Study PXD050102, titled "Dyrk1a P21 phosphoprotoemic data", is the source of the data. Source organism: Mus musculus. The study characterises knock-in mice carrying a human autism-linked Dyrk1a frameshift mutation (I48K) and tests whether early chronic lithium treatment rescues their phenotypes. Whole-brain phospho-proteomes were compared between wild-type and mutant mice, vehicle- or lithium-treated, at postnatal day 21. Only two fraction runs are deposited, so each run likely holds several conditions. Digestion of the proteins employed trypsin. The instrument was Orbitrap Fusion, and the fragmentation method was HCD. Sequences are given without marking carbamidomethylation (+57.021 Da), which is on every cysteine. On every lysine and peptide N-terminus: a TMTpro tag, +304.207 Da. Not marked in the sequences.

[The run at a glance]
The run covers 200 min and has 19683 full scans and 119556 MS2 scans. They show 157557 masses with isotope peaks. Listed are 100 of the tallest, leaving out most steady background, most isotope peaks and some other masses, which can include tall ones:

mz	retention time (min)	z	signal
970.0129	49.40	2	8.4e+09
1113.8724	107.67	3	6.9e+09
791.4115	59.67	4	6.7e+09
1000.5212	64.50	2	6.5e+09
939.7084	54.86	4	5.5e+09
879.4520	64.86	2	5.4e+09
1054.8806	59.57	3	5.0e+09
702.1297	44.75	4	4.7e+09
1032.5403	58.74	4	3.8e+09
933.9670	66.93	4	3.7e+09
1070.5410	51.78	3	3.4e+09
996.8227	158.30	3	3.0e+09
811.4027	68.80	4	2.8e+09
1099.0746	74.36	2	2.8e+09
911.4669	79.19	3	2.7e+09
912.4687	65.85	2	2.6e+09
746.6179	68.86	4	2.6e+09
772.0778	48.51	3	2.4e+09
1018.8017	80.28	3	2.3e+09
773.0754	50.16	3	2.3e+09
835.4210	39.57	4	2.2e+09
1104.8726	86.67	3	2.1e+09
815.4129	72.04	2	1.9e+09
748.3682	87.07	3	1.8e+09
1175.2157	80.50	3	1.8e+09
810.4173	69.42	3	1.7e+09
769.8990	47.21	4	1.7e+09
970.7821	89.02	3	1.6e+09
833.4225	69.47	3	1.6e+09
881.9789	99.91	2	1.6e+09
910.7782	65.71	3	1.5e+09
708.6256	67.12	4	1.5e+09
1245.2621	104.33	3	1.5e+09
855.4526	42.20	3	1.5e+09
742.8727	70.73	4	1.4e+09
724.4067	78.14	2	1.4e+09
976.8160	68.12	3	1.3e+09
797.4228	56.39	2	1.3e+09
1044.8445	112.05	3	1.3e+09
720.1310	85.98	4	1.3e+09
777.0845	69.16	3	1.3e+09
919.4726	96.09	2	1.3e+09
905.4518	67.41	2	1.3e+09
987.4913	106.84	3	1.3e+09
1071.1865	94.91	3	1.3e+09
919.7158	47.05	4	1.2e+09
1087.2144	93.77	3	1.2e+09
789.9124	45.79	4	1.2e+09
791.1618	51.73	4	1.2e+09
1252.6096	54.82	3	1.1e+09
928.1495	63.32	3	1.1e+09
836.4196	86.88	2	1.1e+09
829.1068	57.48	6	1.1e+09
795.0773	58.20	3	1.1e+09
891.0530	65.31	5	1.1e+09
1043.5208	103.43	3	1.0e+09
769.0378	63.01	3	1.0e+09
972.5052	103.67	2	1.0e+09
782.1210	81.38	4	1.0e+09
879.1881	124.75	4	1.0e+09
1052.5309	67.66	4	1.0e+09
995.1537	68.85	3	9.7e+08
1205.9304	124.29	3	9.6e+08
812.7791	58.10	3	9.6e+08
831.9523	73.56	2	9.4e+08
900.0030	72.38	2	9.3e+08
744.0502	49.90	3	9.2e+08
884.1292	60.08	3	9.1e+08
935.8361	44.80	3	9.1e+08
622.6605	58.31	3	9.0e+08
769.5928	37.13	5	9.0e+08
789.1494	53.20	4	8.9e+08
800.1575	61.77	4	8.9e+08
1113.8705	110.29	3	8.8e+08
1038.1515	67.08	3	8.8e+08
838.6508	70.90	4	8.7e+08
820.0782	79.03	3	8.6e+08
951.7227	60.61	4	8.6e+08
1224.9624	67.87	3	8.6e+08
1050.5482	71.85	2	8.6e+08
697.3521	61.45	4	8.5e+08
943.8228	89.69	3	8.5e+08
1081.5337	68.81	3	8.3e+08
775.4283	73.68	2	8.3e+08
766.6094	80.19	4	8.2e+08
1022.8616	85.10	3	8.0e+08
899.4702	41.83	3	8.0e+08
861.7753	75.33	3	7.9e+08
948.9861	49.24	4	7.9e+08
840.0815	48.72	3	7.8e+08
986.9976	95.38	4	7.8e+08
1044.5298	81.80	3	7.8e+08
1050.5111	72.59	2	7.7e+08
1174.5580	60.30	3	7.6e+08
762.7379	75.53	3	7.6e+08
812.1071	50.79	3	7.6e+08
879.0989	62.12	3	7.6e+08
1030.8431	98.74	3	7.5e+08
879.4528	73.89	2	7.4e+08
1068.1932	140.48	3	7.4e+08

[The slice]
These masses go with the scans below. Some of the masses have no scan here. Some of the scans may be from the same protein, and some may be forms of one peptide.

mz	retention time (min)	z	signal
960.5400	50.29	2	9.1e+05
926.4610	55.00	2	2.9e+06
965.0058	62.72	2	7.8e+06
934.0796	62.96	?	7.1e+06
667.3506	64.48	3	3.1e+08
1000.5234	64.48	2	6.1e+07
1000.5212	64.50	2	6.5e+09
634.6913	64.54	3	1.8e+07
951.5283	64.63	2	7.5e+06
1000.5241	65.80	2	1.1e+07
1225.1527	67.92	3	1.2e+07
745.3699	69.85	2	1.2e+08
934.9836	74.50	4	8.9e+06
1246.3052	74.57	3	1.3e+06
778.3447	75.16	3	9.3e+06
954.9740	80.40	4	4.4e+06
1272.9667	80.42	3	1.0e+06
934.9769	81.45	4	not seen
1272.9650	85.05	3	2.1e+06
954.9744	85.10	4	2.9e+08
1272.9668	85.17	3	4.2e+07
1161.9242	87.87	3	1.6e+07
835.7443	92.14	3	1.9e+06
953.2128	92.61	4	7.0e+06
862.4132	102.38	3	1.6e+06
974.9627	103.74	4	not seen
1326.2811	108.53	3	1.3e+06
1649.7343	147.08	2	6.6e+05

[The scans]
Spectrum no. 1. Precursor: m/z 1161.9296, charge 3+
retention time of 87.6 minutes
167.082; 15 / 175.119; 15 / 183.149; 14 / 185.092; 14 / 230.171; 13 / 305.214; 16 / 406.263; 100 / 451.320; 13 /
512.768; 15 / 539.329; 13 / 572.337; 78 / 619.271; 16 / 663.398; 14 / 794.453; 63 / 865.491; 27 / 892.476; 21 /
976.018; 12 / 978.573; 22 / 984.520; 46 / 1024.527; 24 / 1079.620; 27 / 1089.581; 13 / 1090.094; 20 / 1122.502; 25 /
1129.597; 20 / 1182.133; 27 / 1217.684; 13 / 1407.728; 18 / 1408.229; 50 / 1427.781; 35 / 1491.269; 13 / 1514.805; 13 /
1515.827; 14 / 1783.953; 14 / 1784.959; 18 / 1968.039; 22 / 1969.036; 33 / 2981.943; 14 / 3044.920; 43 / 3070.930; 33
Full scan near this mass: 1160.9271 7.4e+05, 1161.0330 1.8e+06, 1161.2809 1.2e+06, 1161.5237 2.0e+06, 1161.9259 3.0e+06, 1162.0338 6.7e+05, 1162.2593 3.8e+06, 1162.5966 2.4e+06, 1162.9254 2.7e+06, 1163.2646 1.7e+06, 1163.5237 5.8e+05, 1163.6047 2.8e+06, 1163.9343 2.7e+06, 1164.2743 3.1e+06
Proposed sequence: TPS[Phospho]PPEEPSPLPSPTASPNHTLAPASPAPVR (prob. 0.99)
Assigned peaks:
175.119: y1
539.329: y5
794.453: y8
865.491: y9
978.573: y10
1079.620: y11
1427.781: y14
1514.805: y15
1783.953: y18
892.476: y18 2+
1968.039: y20
984.520: y20 2+
1089.581: y22 2+
1407.728: y28 2+
406.263: b1
1122.502: b7
976.018: y20-NH3 2+
572.337: b3-H3PO4
1024.527: b7-H3PO4
167.082: int PS-H2O
185.092: int PS
305.214: whole tag
1408.229: y28 2+ isotope
1784.959: y18 isotope
1969.036: y20 isotope

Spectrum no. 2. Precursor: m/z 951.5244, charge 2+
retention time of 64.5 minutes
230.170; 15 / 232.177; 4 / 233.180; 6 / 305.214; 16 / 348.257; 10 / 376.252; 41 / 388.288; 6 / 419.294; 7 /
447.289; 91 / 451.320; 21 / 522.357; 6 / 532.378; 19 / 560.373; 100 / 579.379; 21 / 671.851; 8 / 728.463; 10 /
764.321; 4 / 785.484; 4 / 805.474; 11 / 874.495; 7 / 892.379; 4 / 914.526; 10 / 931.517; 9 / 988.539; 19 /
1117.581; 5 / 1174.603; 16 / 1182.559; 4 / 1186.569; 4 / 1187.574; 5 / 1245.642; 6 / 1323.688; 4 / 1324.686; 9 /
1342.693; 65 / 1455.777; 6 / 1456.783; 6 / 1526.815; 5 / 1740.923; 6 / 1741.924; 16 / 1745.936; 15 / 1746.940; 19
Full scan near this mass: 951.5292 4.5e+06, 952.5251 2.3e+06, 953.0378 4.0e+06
Proposed sequence: AALPAGEGGS[Dehydrated]PEGAK (prob. 0.90)
Assigned peaks:
451.320: y1
522.357: y2
579.379: y3
805.474: y5
874.495: y6
931.517: y7
988.539: y8
1117.581: y9
1174.603: y10
1245.642: y11
1342.693: y12
671.851: y12 2+
1455.777: y13
1526.815: y14
376.252: b1
447.289: b2
560.373: b3
728.463: b5
785.484: b6
914.526: b7
1323.688: b12
1324.686: y12-H2O
348.257: a1
419.294: a2
532.378: a3
305.214: whole tag
1456.783: y13 isotope

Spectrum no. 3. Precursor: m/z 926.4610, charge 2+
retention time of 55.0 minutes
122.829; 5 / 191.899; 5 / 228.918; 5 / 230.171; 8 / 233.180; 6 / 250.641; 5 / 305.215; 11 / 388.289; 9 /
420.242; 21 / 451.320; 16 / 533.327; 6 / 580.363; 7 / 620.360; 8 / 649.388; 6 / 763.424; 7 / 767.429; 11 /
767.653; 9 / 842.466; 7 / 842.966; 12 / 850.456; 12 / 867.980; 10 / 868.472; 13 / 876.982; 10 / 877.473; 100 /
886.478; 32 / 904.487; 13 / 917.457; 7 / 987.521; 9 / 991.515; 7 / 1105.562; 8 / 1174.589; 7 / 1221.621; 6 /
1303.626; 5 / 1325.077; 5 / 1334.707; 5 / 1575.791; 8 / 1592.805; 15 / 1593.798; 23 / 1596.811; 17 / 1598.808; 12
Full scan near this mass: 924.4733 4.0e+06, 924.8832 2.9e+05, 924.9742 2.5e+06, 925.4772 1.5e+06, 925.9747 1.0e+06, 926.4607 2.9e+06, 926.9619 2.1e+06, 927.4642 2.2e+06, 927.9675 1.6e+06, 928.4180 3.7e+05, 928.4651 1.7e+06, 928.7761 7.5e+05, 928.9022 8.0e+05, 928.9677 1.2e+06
Proposed sequence: DLSFHSNS[Phospho]EK (prob. 0.99)
Assigned peaks:
451.320: y1
580.363: y2
420.242: b1
533.327: b2
620.360: b3
767.429: b4
904.487: b5
991.515: b6
1105.562: b7
649.388: y3-H3PO4
763.424: y4-H3PO4
850.456: y5-H3PO4
987.521: y6-H3PO4
1221.621: y8-H3PO4
1334.707: y9-H3PO4
886.478: b5-H2O
1174.589: b8-H3PO4
1303.626: b9-H3PO4
877.473: prec-H3PO4 2+
917.457: prec-H2O 2+
305.215: whole tag

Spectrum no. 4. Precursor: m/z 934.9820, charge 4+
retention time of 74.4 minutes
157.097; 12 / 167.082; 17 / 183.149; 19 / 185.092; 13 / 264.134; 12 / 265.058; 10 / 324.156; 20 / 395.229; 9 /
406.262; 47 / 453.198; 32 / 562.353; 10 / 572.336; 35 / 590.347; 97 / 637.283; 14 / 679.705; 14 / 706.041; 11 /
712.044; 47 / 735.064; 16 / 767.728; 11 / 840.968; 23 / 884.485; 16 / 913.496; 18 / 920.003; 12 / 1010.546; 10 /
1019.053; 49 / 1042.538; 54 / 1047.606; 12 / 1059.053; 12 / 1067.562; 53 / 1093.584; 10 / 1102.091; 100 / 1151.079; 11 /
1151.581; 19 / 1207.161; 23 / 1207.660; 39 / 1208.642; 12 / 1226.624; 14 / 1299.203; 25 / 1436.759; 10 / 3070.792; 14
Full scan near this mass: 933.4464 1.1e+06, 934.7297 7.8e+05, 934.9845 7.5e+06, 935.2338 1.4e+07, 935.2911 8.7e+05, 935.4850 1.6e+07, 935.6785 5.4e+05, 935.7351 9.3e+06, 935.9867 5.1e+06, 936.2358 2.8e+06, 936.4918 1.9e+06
Compared with scan 1, the neutral mass is about 253.13 Da heavier. Recurring here: scan 1's b1. Moved by the same mass, divided by the ion's charge: scan 1's y8 to 1047.606 (y10 here), y18 2+ to 1019.053 (y20 2+ here).
Proposed sequence: TPSPPEEPSPLPS[Phospho]PTASPNHTLAPASPAPVRPR (prob. 0.90)
Assigned peaks:
1047.606: y10
840.968: y16 2+
884.485: y17 2+
920.003: y18 2+
1019.053: y20 2+
679.705: y20 3+
1151.079: y22 2+
767.728: y22 3+
406.262: b1
590.347: b3
913.496: b6
1042.538: b7
1226.624: b9
1436.759: b11
1010.546: y20-NH3 2+
1102.091: y22-H3PO4 2+
1207.161: y24-H3PO4 2+
1299.203: y26-H3PO4 2+
572.336: b3-H2O
562.353: a3
157.097: int PS-CO
167.082: int PS-H2O
185.092: int PS
265.058: int PS[Phospho]
324.156: int PPE
395.229: int PSPL
453.198: int PPEE
637.283: int PSPPEE
1151.581: y22 2+ isotope
1207.660: y24-H3PO4 2+ isotope

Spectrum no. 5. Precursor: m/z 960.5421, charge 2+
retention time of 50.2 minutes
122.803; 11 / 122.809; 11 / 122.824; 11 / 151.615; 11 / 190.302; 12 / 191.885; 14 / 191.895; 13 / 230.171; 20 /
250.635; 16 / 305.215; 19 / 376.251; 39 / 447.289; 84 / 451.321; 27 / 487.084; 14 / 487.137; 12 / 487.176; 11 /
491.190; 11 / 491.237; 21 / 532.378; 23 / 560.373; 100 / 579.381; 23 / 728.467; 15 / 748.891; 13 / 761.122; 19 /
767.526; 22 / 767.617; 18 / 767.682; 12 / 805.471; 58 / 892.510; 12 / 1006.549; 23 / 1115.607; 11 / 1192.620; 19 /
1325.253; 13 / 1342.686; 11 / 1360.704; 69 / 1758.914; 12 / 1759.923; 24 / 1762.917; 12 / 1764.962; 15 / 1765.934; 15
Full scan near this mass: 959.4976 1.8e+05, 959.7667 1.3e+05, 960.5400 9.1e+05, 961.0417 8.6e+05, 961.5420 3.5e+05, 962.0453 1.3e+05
Relative to scan 2, this peptide measures about 18.04 Da heavier. Recurring here: that scan's b1, b2, b3, b5, y1, y3 and y5. Moved by the same mass: scan 2's y10 to 1192.620, y12 to 1360.704.
Proposed sequence: AALPAGEGGSPEGAK (prob. 0.99)
Assigned peaks:
451.321: y1
579.381: y3
805.471: y5
892.510: y6
1006.549: y8
1192.620: y10
1360.704: y12
376.251: b1
447.289: b2
560.373: b3
728.467: b5
1115.607: b10
1342.686: y12-H2O
532.378: a3
305.215: whole tag

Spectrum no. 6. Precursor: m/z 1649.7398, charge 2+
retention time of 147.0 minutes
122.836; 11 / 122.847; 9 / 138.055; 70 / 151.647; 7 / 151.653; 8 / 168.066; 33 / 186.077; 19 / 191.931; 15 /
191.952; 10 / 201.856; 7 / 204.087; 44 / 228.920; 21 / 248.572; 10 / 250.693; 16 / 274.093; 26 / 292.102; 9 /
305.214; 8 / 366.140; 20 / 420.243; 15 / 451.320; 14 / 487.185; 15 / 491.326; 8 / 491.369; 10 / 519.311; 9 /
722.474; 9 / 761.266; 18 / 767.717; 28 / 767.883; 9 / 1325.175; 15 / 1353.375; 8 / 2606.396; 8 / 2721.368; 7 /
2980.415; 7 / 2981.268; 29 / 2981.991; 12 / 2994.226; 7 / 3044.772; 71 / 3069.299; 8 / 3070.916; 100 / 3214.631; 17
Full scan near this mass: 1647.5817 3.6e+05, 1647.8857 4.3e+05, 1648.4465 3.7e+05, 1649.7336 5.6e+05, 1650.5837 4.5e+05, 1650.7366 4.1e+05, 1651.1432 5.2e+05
Proposed sequence: no reliable match

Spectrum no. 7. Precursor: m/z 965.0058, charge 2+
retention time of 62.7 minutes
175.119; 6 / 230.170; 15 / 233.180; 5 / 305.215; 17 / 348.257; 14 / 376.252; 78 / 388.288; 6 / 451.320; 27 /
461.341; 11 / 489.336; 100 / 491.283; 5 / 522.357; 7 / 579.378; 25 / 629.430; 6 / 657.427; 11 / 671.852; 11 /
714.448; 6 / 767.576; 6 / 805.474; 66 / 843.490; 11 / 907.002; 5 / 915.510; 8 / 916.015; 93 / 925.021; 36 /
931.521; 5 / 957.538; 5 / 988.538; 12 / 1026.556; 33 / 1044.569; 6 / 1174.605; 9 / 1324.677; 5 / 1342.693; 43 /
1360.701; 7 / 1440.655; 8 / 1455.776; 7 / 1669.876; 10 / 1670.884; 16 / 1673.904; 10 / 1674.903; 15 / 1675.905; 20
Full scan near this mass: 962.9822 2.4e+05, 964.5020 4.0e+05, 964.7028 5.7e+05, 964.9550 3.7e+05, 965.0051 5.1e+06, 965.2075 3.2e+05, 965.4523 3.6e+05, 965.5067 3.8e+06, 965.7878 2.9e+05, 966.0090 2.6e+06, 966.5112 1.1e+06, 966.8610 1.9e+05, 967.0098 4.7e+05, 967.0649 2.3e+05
Relative to scan 5, this peptide measures about 8.93 Da heavier. The peaks in common include scan 5's b1, y1, y3 and y5.
Proposed sequence: ALPAGEGGS[Phospho]PEGAK (prob. 0.99)
Assigned peaks:
451.320: y1
522.357: y2
579.378: y3
805.474: y5
376.252: b1
489.336: b2
657.427: b4
714.448: b5
843.490: b6
957.538: b8
931.521: y7-H3PO4
988.538: y8-H3PO4
1174.605: y10-H3PO4
1342.693: y12-H3PO4
671.852: y12-H3PO4 2+
1455.776: y13-H3PO4
1026.556: b9-H3PO4
348.257: a1
461.341: a2
629.430: a4
916.015: prec-H3PO4 2+
305.215: whole tag

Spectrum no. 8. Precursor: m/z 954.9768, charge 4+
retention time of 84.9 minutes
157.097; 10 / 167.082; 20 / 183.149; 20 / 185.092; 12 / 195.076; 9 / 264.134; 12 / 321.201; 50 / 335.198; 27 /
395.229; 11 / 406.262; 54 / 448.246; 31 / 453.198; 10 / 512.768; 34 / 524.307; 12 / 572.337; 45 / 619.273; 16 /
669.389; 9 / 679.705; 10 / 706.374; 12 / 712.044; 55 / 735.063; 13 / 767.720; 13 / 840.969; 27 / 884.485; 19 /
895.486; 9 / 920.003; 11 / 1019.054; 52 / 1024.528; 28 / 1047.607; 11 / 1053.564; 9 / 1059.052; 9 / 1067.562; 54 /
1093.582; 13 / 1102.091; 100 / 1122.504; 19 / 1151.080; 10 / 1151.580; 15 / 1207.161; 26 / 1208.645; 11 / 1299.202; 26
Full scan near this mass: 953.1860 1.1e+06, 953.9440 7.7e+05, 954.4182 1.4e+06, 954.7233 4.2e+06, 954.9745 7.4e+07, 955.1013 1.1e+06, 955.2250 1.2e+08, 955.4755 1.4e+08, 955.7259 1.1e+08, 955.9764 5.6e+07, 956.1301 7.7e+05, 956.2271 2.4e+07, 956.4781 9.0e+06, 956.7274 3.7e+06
Relative to scan 4, the neutral mass is about 79.98 Da heavier. The peaks in common include that scan's y10, y16 2+, y17 2+, y18 2+, y20 2+, y20 3+, y22 2+ and y22 3+. Moved by the same mass: scan 4's b7 to 1122.504.
Proposed sequence: TPS[Phospho]PPEEPSPLPS[Phospho]PTASPNHTLAPASPAPVRPR (prob. 0.85)
Assigned peaks:
1047.607: y10
524.307: y10 2+
840.969: y16 2+
884.485: y17 2+
920.003: y18 2+
1019.054: y20 2+
679.705: y20 3+
1151.080: y22 2+
767.720: y22 3+
406.262: b1
1122.504: b7
1053.564: y21-H3PO4 2+
1102.091: y22-H3PO4 2+
1207.161: y24-H3PO4 2+
1299.202: y26-H3PO4 2+
572.337: b3-H3PO4
669.389: b4-H3PO4
895.486: b6-H3PO4
1024.528: b7-H3PO4
157.097: int PS-CO
167.082: int PS-H2O
185.092: int PS
395.229: int PSPL
453.198: int PPEE
1151.580: y22 2+ isotope

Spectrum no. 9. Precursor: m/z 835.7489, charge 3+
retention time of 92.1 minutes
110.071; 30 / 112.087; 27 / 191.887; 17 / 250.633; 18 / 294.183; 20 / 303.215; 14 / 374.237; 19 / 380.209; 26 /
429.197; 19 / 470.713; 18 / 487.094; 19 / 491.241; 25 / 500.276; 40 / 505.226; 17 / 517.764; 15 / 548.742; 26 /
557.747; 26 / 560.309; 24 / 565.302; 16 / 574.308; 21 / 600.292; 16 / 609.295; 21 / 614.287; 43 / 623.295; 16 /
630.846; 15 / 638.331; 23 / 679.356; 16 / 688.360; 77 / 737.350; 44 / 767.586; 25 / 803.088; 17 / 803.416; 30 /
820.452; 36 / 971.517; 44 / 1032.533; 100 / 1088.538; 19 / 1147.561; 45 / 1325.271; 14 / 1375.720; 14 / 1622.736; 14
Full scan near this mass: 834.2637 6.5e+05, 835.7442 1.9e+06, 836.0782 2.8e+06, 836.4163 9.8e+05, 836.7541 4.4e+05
Proposed sequence: VETLHDFEAANSDELNLQR (prob. 0.60)
Assigned peaks:
1088.538: y9
500.276: b6 2+
638.331: b8 2+
110.071: Imm-H
112.087: Imm-R-NH3

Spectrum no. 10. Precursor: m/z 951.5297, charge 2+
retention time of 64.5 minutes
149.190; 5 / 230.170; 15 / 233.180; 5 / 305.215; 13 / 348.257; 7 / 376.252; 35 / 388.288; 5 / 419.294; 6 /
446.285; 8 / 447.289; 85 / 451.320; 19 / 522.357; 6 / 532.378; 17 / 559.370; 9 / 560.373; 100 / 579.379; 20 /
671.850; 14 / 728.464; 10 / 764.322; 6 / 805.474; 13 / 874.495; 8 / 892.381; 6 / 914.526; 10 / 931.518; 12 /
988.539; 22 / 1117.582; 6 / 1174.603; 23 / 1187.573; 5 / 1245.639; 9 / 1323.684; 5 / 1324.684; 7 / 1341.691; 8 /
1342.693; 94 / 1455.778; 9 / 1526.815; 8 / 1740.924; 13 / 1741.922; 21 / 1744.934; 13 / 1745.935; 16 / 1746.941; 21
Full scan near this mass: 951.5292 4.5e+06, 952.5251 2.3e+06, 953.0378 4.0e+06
Same precursor as scan 2 and at about the same time. The peaks in common include that scan's y8, y9, y10, y11, y12, y12 2+, y13 and y14.
Proposed sequence: AALPAGEGGS[Dehydrated]PEGAK (prob. 0.90)
Assigned peaks:
451.320: y1
522.357: y2
579.379: y3
805.474: y5
874.495: y6
931.518: y7
988.539: y8
1117.582: y9
1174.603: y10
1245.639: y11
1342.693: y12
671.850: y12 2+
1455.778: y13
1526.815: y14
376.252: b1
447.289: b2
560.373: b3
728.464: b5
914.526: b7
1323.684: b12
1324.684: y12-H2O
348.257: a1
419.294: a2
532.378: a3
305.215: whole tag

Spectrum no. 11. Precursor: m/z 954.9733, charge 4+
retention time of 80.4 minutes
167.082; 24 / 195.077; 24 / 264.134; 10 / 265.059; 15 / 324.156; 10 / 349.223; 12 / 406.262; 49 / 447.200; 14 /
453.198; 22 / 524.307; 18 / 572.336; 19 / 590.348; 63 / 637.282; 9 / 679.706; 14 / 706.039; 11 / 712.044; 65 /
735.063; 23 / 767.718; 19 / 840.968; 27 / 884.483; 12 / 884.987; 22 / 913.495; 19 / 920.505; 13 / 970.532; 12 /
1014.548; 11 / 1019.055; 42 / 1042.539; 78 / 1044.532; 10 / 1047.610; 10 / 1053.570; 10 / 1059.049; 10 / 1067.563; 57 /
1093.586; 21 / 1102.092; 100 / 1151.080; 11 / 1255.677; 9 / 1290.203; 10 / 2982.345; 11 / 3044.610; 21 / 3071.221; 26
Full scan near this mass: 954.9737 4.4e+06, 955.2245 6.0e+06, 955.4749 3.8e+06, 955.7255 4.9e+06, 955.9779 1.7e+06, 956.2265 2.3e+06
Same precursor as scan 8, but 4 min earlier. A modification may sit on another residue here, which would move the fragments between the two sites. Recurring here: scan 8's y10, y10 2+, y16 2+, y17 2+, y20 2+, y20 3+, y22 2+ and y22 3+.
Proposed sequence: TPSPPEEPS[Phospho]PLPS[Phospho]PTASPNHTLAPASPAPVRPR (prob. 0.90)
Assigned peaks:
1047.610: y10
524.307: y10 2+
840.968: y16 2+
884.483: y17 2+
970.532: y19 2+
1019.055: y20 2+
679.706: y20 3+
1151.080: y22 2+
767.718: y22 3+
406.262: b1
590.348: b3
913.495: b6
1042.539: b7
1053.570: y21-H3PO4 2+
1102.092: y22-H3PO4 2+
572.336: b3-H2O
1014.548: a7
265.059: int PS[Phospho]
324.156: int PPE
453.198: int PPEE
637.282: int PSPPEE
884.987: y17 2+ isotope

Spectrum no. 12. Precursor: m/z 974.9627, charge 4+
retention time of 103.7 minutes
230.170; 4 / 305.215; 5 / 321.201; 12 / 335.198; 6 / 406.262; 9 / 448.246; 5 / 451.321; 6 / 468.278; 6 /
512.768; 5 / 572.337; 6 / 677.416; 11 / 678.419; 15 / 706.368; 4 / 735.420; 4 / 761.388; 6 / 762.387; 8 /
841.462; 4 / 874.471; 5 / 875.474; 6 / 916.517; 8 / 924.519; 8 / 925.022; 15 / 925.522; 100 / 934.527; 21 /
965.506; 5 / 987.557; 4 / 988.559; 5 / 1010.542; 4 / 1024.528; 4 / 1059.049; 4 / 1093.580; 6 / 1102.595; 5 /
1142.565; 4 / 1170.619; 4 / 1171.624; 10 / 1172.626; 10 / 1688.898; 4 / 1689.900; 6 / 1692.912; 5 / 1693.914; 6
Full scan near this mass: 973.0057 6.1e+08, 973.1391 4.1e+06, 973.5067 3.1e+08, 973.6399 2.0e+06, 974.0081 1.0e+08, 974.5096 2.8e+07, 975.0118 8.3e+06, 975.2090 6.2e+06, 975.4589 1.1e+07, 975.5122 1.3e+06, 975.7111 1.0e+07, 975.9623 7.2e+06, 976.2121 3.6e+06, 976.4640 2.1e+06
Proposed sequence: TPS[Phospho]PPEEPSPLPS[Phospho]PTAS[Phospho]PNHTLAPASPAPVRPR (prob. 0.25) / TPS[Phospho]PPEEPS[Phospho]PLPSPTAS[Phospho]PNHTLAPASPAPVRPR (prob. 0.20)
Too few site-determining ions to place the modification firmly.
Assigned peaks for the first candidate:
735.420: y14 2+
1059.049: y20 2+
706.368: y20 3+
406.262: b1
875.474: y17-H3PO4 2+
572.337: b3-H3PO4
1024.528: b7-H3PO4
305.215: whole tag

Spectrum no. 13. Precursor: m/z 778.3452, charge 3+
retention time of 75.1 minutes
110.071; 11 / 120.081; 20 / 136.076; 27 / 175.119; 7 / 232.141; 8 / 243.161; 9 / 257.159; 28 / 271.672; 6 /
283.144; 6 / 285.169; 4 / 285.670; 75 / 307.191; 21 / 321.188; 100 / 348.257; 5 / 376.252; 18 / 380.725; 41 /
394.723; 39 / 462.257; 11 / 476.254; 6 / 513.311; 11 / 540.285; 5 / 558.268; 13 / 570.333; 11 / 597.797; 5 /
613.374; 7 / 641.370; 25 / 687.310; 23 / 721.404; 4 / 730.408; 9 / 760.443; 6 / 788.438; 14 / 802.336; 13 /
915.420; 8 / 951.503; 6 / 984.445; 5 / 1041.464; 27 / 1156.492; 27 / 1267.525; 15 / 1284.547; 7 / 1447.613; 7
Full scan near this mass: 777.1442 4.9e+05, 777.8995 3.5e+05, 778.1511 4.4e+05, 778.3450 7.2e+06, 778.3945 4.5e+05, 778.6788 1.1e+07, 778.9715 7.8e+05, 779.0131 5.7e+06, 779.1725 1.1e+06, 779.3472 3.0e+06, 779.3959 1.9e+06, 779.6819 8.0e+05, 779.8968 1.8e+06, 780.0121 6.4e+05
Proposed sequence: AHGAFYQDGS[Phospho]LDEYYGR (prob. 0.99)
Assigned peaks:
175.119: y1
232.141: y2
558.268: y4
687.310: y5
802.336: y6
915.420: y7
376.252: b1
513.311: b2
257.159: b2 2+
570.333: b3
285.670: b3 2+
641.370: b4
321.188: b4 2+
788.438: b5
394.723: b5 2+
951.503: b6
476.254: b6 2+
540.285: b7 2+
597.797: b8 2+
984.445: y8-H3PO4
1041.464: y9-H3PO4
1156.492: y10-H3PO4
1284.547: y11-H3PO4
1447.613: y12-H3PO4
348.257: a1
613.374: a4
760.443: a5
110.071: Imm-H
120.081: Imm-F
136.076: Imm-Y

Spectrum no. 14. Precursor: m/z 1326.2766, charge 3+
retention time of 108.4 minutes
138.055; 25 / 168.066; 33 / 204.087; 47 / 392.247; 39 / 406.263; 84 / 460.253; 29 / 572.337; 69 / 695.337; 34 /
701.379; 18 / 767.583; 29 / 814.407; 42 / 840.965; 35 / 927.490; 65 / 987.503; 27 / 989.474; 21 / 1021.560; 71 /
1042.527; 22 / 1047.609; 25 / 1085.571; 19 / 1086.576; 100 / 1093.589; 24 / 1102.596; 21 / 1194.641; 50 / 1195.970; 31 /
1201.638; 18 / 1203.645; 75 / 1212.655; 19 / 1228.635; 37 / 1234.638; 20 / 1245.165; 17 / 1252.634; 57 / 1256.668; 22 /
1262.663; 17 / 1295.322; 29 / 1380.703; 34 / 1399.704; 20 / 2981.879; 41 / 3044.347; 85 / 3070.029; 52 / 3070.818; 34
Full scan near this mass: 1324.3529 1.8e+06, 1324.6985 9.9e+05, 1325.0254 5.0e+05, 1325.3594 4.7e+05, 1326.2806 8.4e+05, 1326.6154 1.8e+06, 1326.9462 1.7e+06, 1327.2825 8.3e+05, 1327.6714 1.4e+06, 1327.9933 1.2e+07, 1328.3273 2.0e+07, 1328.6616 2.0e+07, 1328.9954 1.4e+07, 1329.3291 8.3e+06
Proposed sequence: TPS[Phospho]PPEEPS[Phospho]PLPS[Phospho]PTAS[Phospho]PNHTLAPASPAPVRPR (prob. 0.30) / TPSPPEEPS[Phospho]PLPS[Phospho]PT[Phospho]AS[Phospho]PNHTLAPASPAPVRPR (prob. 0.10) / TPS[Phospho]PPEEPSPLPS[Phospho]PT[Phospho]AS[Phospho]PNHTLAPASPAPVRPR (prob. 0.05) / TPS[Phospho]PPEEPS[Phospho]PLPSPT[Phospho]AS[Phospho]PNHTLAPASPAPVRPR (prob. 0.05)
Too few site-determining ions to place the modification firmly.
Assigned peaks for the first candidate:
1047.609: y10
840.965: y16 2+
406.263: b1
572.337: b3-H3PO4

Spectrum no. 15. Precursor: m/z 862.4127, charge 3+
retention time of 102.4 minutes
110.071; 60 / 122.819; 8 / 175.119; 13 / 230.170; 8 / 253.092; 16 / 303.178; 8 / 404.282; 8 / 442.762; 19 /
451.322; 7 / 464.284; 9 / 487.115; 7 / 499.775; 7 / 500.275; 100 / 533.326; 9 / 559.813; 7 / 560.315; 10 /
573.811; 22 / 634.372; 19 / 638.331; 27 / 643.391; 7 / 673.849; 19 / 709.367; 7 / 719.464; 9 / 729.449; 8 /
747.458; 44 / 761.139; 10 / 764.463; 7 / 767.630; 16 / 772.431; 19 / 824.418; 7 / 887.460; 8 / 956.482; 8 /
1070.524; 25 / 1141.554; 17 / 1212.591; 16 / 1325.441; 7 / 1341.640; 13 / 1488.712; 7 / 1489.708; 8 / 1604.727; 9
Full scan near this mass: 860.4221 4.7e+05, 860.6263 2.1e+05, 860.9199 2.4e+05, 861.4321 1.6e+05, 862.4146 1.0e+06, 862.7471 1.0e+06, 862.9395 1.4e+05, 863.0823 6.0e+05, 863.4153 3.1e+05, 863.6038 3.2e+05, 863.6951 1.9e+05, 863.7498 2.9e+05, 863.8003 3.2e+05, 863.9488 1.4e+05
Proposed sequence: VETLHDFEAANS[Phospho]DELNLQR (prob. 0.99)
Assigned peaks:
175.119: y1
303.178: y2
643.391: y5
772.431: y6
887.460: y7
404.282: b1
533.326: b2
634.372: b3
747.458: b4
442.762: b5 2+
500.275: b6 2+
573.811: b7 2+
638.331: b8 2+
673.849: b9 2+
709.367: b10 2+
956.482: y8-H3PO4
1070.524: y9-H3PO4
1141.554: y10-H3PO4
1212.591: y11-H3PO4
1341.640: y12-H3PO4
1488.712: y13-H3PO4
729.449: b4-H2O
719.464: a4
253.092: int HD
110.071: Imm-H
1489.708: y13-H3PO4 isotope

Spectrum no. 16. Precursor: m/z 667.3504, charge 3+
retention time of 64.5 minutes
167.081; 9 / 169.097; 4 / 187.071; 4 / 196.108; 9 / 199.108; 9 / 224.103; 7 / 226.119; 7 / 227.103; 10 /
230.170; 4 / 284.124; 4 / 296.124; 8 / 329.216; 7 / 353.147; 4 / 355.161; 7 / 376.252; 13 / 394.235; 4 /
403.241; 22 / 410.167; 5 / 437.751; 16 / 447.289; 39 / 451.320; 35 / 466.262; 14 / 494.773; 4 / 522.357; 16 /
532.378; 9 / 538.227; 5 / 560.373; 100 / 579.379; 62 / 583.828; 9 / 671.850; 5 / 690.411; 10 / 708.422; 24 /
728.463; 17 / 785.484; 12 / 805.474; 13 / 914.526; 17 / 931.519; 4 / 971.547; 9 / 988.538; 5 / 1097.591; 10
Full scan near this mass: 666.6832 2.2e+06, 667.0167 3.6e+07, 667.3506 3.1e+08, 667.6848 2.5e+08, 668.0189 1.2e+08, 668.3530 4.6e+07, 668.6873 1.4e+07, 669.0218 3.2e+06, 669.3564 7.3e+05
Compared with scan 7, the neutral mass is about 71.03 Da heavier. Shared peaks include that scan's b1, y1, y2, y3 and y5. Shifted by that mass: scan 7's b2 to 560.373 (b3 here), b4 to 728.463 (b5 here), b5 to 785.484 (b6 here), b6 to 914.526 (b7 here).
Proposed sequence: AALPAGEGGS[Phospho]PEGAK (prob. 0.99)
Assigned peaks:
451.320: y1
522.357: y2
579.379: y3
708.422: y4
805.474: y5
403.241: y5 2+
376.252: b1
447.289: b2
560.373: b3
728.463: b5
785.484: b6
914.526: b7
971.547: b8
690.411: y4-H2O
394.235: y5-H2O 2+
437.751: y6-H3PO4 2+
931.519: y7-H3PO4
466.262: y7-H3PO4 2+
988.538: y8-H3PO4
494.773: y8-H3PO4 2+
671.850: y12-H3PO4 2+
1097.591: b10-H3PO4
532.378: a3
169.097: int PA
187.071: int GE
199.108: int PE-CO
226.119: int PAG
227.103: int PE
284.124: int PEG
355.161: int PAGE

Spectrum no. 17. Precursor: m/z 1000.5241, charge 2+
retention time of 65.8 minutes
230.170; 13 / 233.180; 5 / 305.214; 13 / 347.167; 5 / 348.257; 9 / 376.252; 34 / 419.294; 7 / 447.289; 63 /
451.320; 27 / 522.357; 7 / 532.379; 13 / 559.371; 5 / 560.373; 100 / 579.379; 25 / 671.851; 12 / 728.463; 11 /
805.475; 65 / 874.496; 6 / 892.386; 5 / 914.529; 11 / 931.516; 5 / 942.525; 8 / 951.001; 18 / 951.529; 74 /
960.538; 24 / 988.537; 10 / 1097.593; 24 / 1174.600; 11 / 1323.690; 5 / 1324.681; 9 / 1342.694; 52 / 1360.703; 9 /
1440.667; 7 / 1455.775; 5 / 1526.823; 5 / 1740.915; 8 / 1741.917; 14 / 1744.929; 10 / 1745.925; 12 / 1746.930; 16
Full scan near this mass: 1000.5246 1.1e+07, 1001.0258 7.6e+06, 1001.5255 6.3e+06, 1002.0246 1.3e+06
Same neutral mass as scan 16, at another charge. Shared peaks include that scan's b2, b3, b5, b7, y1, y2, y3 and y5.
Proposed sequence: AALPAGEGGS[Phospho]PEGAK (prob. 0.99)
Assigned peaks:
451.320: y1
522.357: y2
579.379: y3
805.475: y5
1440.667: y12
376.252: b1
447.289: b2
560.373: b3
728.463: b5
914.529: b7
874.496: y6-H3PO4
931.516: y7-H3PO4
988.537: y8-H3PO4
1174.600: y10-H3PO4
1342.694: y12-H3PO4
671.851: y12-H3PO4 2+
1455.775: y13-H3PO4
1526.823: y14-H3PO4
1097.593: b10-H3PO4
1323.690: b12-H3PO4
348.257: a1
419.294: a2
532.379: a3
951.529: prec-H3PO4 2+
305.214: whole tag

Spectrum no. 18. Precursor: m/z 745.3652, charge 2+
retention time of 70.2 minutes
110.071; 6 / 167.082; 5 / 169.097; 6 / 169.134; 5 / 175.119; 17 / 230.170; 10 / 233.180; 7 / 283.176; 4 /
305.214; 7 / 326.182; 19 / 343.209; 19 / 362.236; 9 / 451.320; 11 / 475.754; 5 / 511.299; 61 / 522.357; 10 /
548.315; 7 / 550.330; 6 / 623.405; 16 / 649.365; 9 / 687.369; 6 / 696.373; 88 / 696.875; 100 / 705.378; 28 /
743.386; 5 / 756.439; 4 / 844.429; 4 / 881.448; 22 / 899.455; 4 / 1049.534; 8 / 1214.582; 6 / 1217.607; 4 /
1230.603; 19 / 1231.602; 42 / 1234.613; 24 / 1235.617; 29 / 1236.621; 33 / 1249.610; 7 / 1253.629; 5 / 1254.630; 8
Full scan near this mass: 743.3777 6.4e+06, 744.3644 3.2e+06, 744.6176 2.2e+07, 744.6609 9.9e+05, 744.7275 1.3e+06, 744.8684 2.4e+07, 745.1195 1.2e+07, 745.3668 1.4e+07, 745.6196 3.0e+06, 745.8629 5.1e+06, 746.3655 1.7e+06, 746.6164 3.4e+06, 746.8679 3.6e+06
Proposed sequence: GWTYS[Phospho]PAPAR (prob. 0.99)
Assigned peaks:
175.119: y1
343.209: y3
511.299: y5
362.236: b1
548.315: b2
649.365: b3
326.182: y3-NH3
743.386: y7-H3PO4
844.429: y8-H3PO4
881.448: b5-H3PO4
1049.534: b7-H3PO4
696.373: prec-H3PO4 2+
305.214: whole tag
696.875: prec-H3PO4 2+ isotope

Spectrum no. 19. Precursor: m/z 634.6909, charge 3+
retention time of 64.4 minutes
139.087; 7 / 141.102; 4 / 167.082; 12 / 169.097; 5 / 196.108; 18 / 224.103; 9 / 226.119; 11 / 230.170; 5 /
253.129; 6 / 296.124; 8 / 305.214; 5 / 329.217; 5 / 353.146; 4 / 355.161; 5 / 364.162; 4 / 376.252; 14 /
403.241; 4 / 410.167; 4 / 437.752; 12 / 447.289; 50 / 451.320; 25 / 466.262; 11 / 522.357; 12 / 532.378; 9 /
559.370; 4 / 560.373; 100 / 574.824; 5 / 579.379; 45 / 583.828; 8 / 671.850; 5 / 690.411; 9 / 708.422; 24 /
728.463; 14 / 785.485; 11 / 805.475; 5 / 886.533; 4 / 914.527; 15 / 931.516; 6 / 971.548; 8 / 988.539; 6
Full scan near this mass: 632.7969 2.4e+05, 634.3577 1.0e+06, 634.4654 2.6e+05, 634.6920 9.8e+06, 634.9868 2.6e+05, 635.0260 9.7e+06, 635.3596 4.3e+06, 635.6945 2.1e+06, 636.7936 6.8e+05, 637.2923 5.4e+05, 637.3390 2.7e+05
Same neutral mass as scan 10, at another charge and at about the same time. Recurring here: that scan's b7, y1, y2, y3, y5, y7, y8 and y12 2+.
Proposed sequence: AALPAGEGGS[Dehydrated]PEGAK (prob. 0.90)
Assigned peaks:
451.320: y1
522.357: y2
579.379: y3
708.422: y4
805.475: y5
403.241: y5 2+
437.752: y6 2+
931.516: y7
466.262: y7 2+
988.539: y8
671.850: y12 2+
376.252: b1
447.289: b2
560.373: b3
728.463: b5
785.485: b6
914.527: b7
971.548: b8
690.411: y4-H2O
532.378: a3
886.533: a7
139.087: int S[Dehydrated]P-CO
141.102: int PA-CO
167.082: int S[Dehydrated]P
169.097: int PA
224.103: int GS[Dehydrated]P
226.119: int PAG
296.124: int S[Dehydrated]PE
353.146: int GS[Dehydrated]PE
355.161: int PAGE
305.214: whole tag

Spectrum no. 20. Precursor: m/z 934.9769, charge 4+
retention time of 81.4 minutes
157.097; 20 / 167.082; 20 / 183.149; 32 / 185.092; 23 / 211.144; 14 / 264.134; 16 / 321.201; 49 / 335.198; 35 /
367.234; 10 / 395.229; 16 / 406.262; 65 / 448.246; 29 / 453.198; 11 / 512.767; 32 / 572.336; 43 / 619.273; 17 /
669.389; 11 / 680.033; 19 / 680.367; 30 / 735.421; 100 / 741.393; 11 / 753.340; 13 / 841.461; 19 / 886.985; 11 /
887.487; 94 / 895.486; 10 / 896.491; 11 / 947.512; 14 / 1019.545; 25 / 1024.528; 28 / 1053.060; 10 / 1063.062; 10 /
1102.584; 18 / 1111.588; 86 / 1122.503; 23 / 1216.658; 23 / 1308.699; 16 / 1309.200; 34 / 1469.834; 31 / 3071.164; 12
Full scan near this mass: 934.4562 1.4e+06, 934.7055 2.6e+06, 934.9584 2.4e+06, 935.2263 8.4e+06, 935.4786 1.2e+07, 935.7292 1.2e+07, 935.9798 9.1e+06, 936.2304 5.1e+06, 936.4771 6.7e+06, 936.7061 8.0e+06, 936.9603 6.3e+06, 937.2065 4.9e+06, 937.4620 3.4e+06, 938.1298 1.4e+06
Proposed sequence: TPS[Phospho]PPEEPSPLPSPTASPNHTLAPASPAPVRPR (prob. 0.60)
Assigned peaks:
1469.834: y14
735.421: y14 2+
406.262: b1
1122.503: b7
1102.584: y22-NH3 2+
572.336: b3-H3PO4
669.389: b4-H3PO4
895.486: b6-H3PO4
1024.528: b7-H3PO4
395.229: int PSPL
453.198: int PPEE

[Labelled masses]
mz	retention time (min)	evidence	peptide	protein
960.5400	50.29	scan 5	AALPAGEGGSPEGAK	Amph
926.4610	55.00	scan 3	DLSFHSNS[Phospho]EK	Ildr2
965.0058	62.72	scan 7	ALPAGEGGS[Phospho]PEGAK	Amph
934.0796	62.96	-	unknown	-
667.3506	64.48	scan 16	AALPAGEGGS[Phospho]PEGAK	Amph
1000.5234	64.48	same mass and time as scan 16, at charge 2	AALPAGEGGS[Phospho]PEGAK	Amph
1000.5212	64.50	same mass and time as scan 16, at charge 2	AALPAGEGGS[Phospho]PEGAK	Amph
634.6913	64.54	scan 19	AALPAGEGGS[Dehydrated]PEGAK	Amph
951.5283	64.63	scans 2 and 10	AALPAGEGGS[Dehydrated]PEGAK	Amph
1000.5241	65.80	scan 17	AALPAGEGGS[Phospho]PEGAK	Amph
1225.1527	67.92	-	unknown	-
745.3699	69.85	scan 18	GWTYS[Phospho]PAPAR	Ildr2
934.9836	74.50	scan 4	TPSPPEEPSPLPS[Phospho]PTASPNHTLAPASPAPVRPR	Amph
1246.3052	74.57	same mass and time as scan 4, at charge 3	TPSPPEEPSPLPS[Phospho]PTASPNHTLAPASPAPVRPR	Amph
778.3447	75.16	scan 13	AHGAFYQDGS[Phospho]LDEYYGR	Ildr2
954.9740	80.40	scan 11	TPSPPEEPS[Phospho]PLPS[Phospho]PTASPNHTLAPASPAPVRPR	Amph
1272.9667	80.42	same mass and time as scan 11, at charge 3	TPSPPEEPS[Phospho]PLPS[Phospho]PTASPNHTLAPASPAPVRPR	Amph
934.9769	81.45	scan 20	TPS[Phospho]PPEEPSPLPSPTASPNHTLAPASPAPVRPR (uncertain)	Amph, if the peptide is right
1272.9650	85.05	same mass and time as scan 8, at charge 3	TPS[Phospho]PPEEPSPLPS[Phospho]PTASPNHTLAPASPAPVRPR	Amph
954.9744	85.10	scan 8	TPS[Phospho]PPEEPSPLPS[Phospho]PTASPNHTLAPASPAPVRPR	Amph
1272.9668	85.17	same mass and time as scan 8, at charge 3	TPS[Phospho]PPEEPSPLPS[Phospho]PTASPNHTLAPASPAPVRPR	Amph
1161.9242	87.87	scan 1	TPS[Phospho]PPEEPSPLPSPTASPNHTLAPASPAPVR	Amph
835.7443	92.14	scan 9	VETLHDFEAANSDELNLQR (uncertain)	Amph, if the peptide is right
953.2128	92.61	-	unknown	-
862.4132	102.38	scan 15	VETLHDFEAANS[Phospho]DELNLQR	Amph
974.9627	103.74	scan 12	TPS[Phospho]PPEEPSPLPS[Phospho]PTAS[Phospho]PNHTLAPASPAPVRPR (only a guess)	Amph, if the peptide is right
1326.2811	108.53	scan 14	TPS[Phospho]PPEEPS[Phospho]PLPS[Phospho]PTAS[Phospho]PNHTLAPASPAPVRPR (only a guess)	Amph, if the peptide is right
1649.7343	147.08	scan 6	unknown	-

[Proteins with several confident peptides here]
- Scans 1, 2, 4, 5, 7, 8, 10, 11, 15, 16, 17 and 19: 5 peptides of Amphiphysin (Amph, Q7TQF7). These scans cover residues 260-292, 491-505 and 618-636 of its 686 residues. Scans 9, 12, 14 and 20 may belong here too.
- Scans 3, 13 and 18: 3 peptides of Immunoglobulin-like domain-containing receptor 2 (Ildr2, B5TVM2). These scans cover residues 478-494, 507-516 and 631-640 of its 661 residues.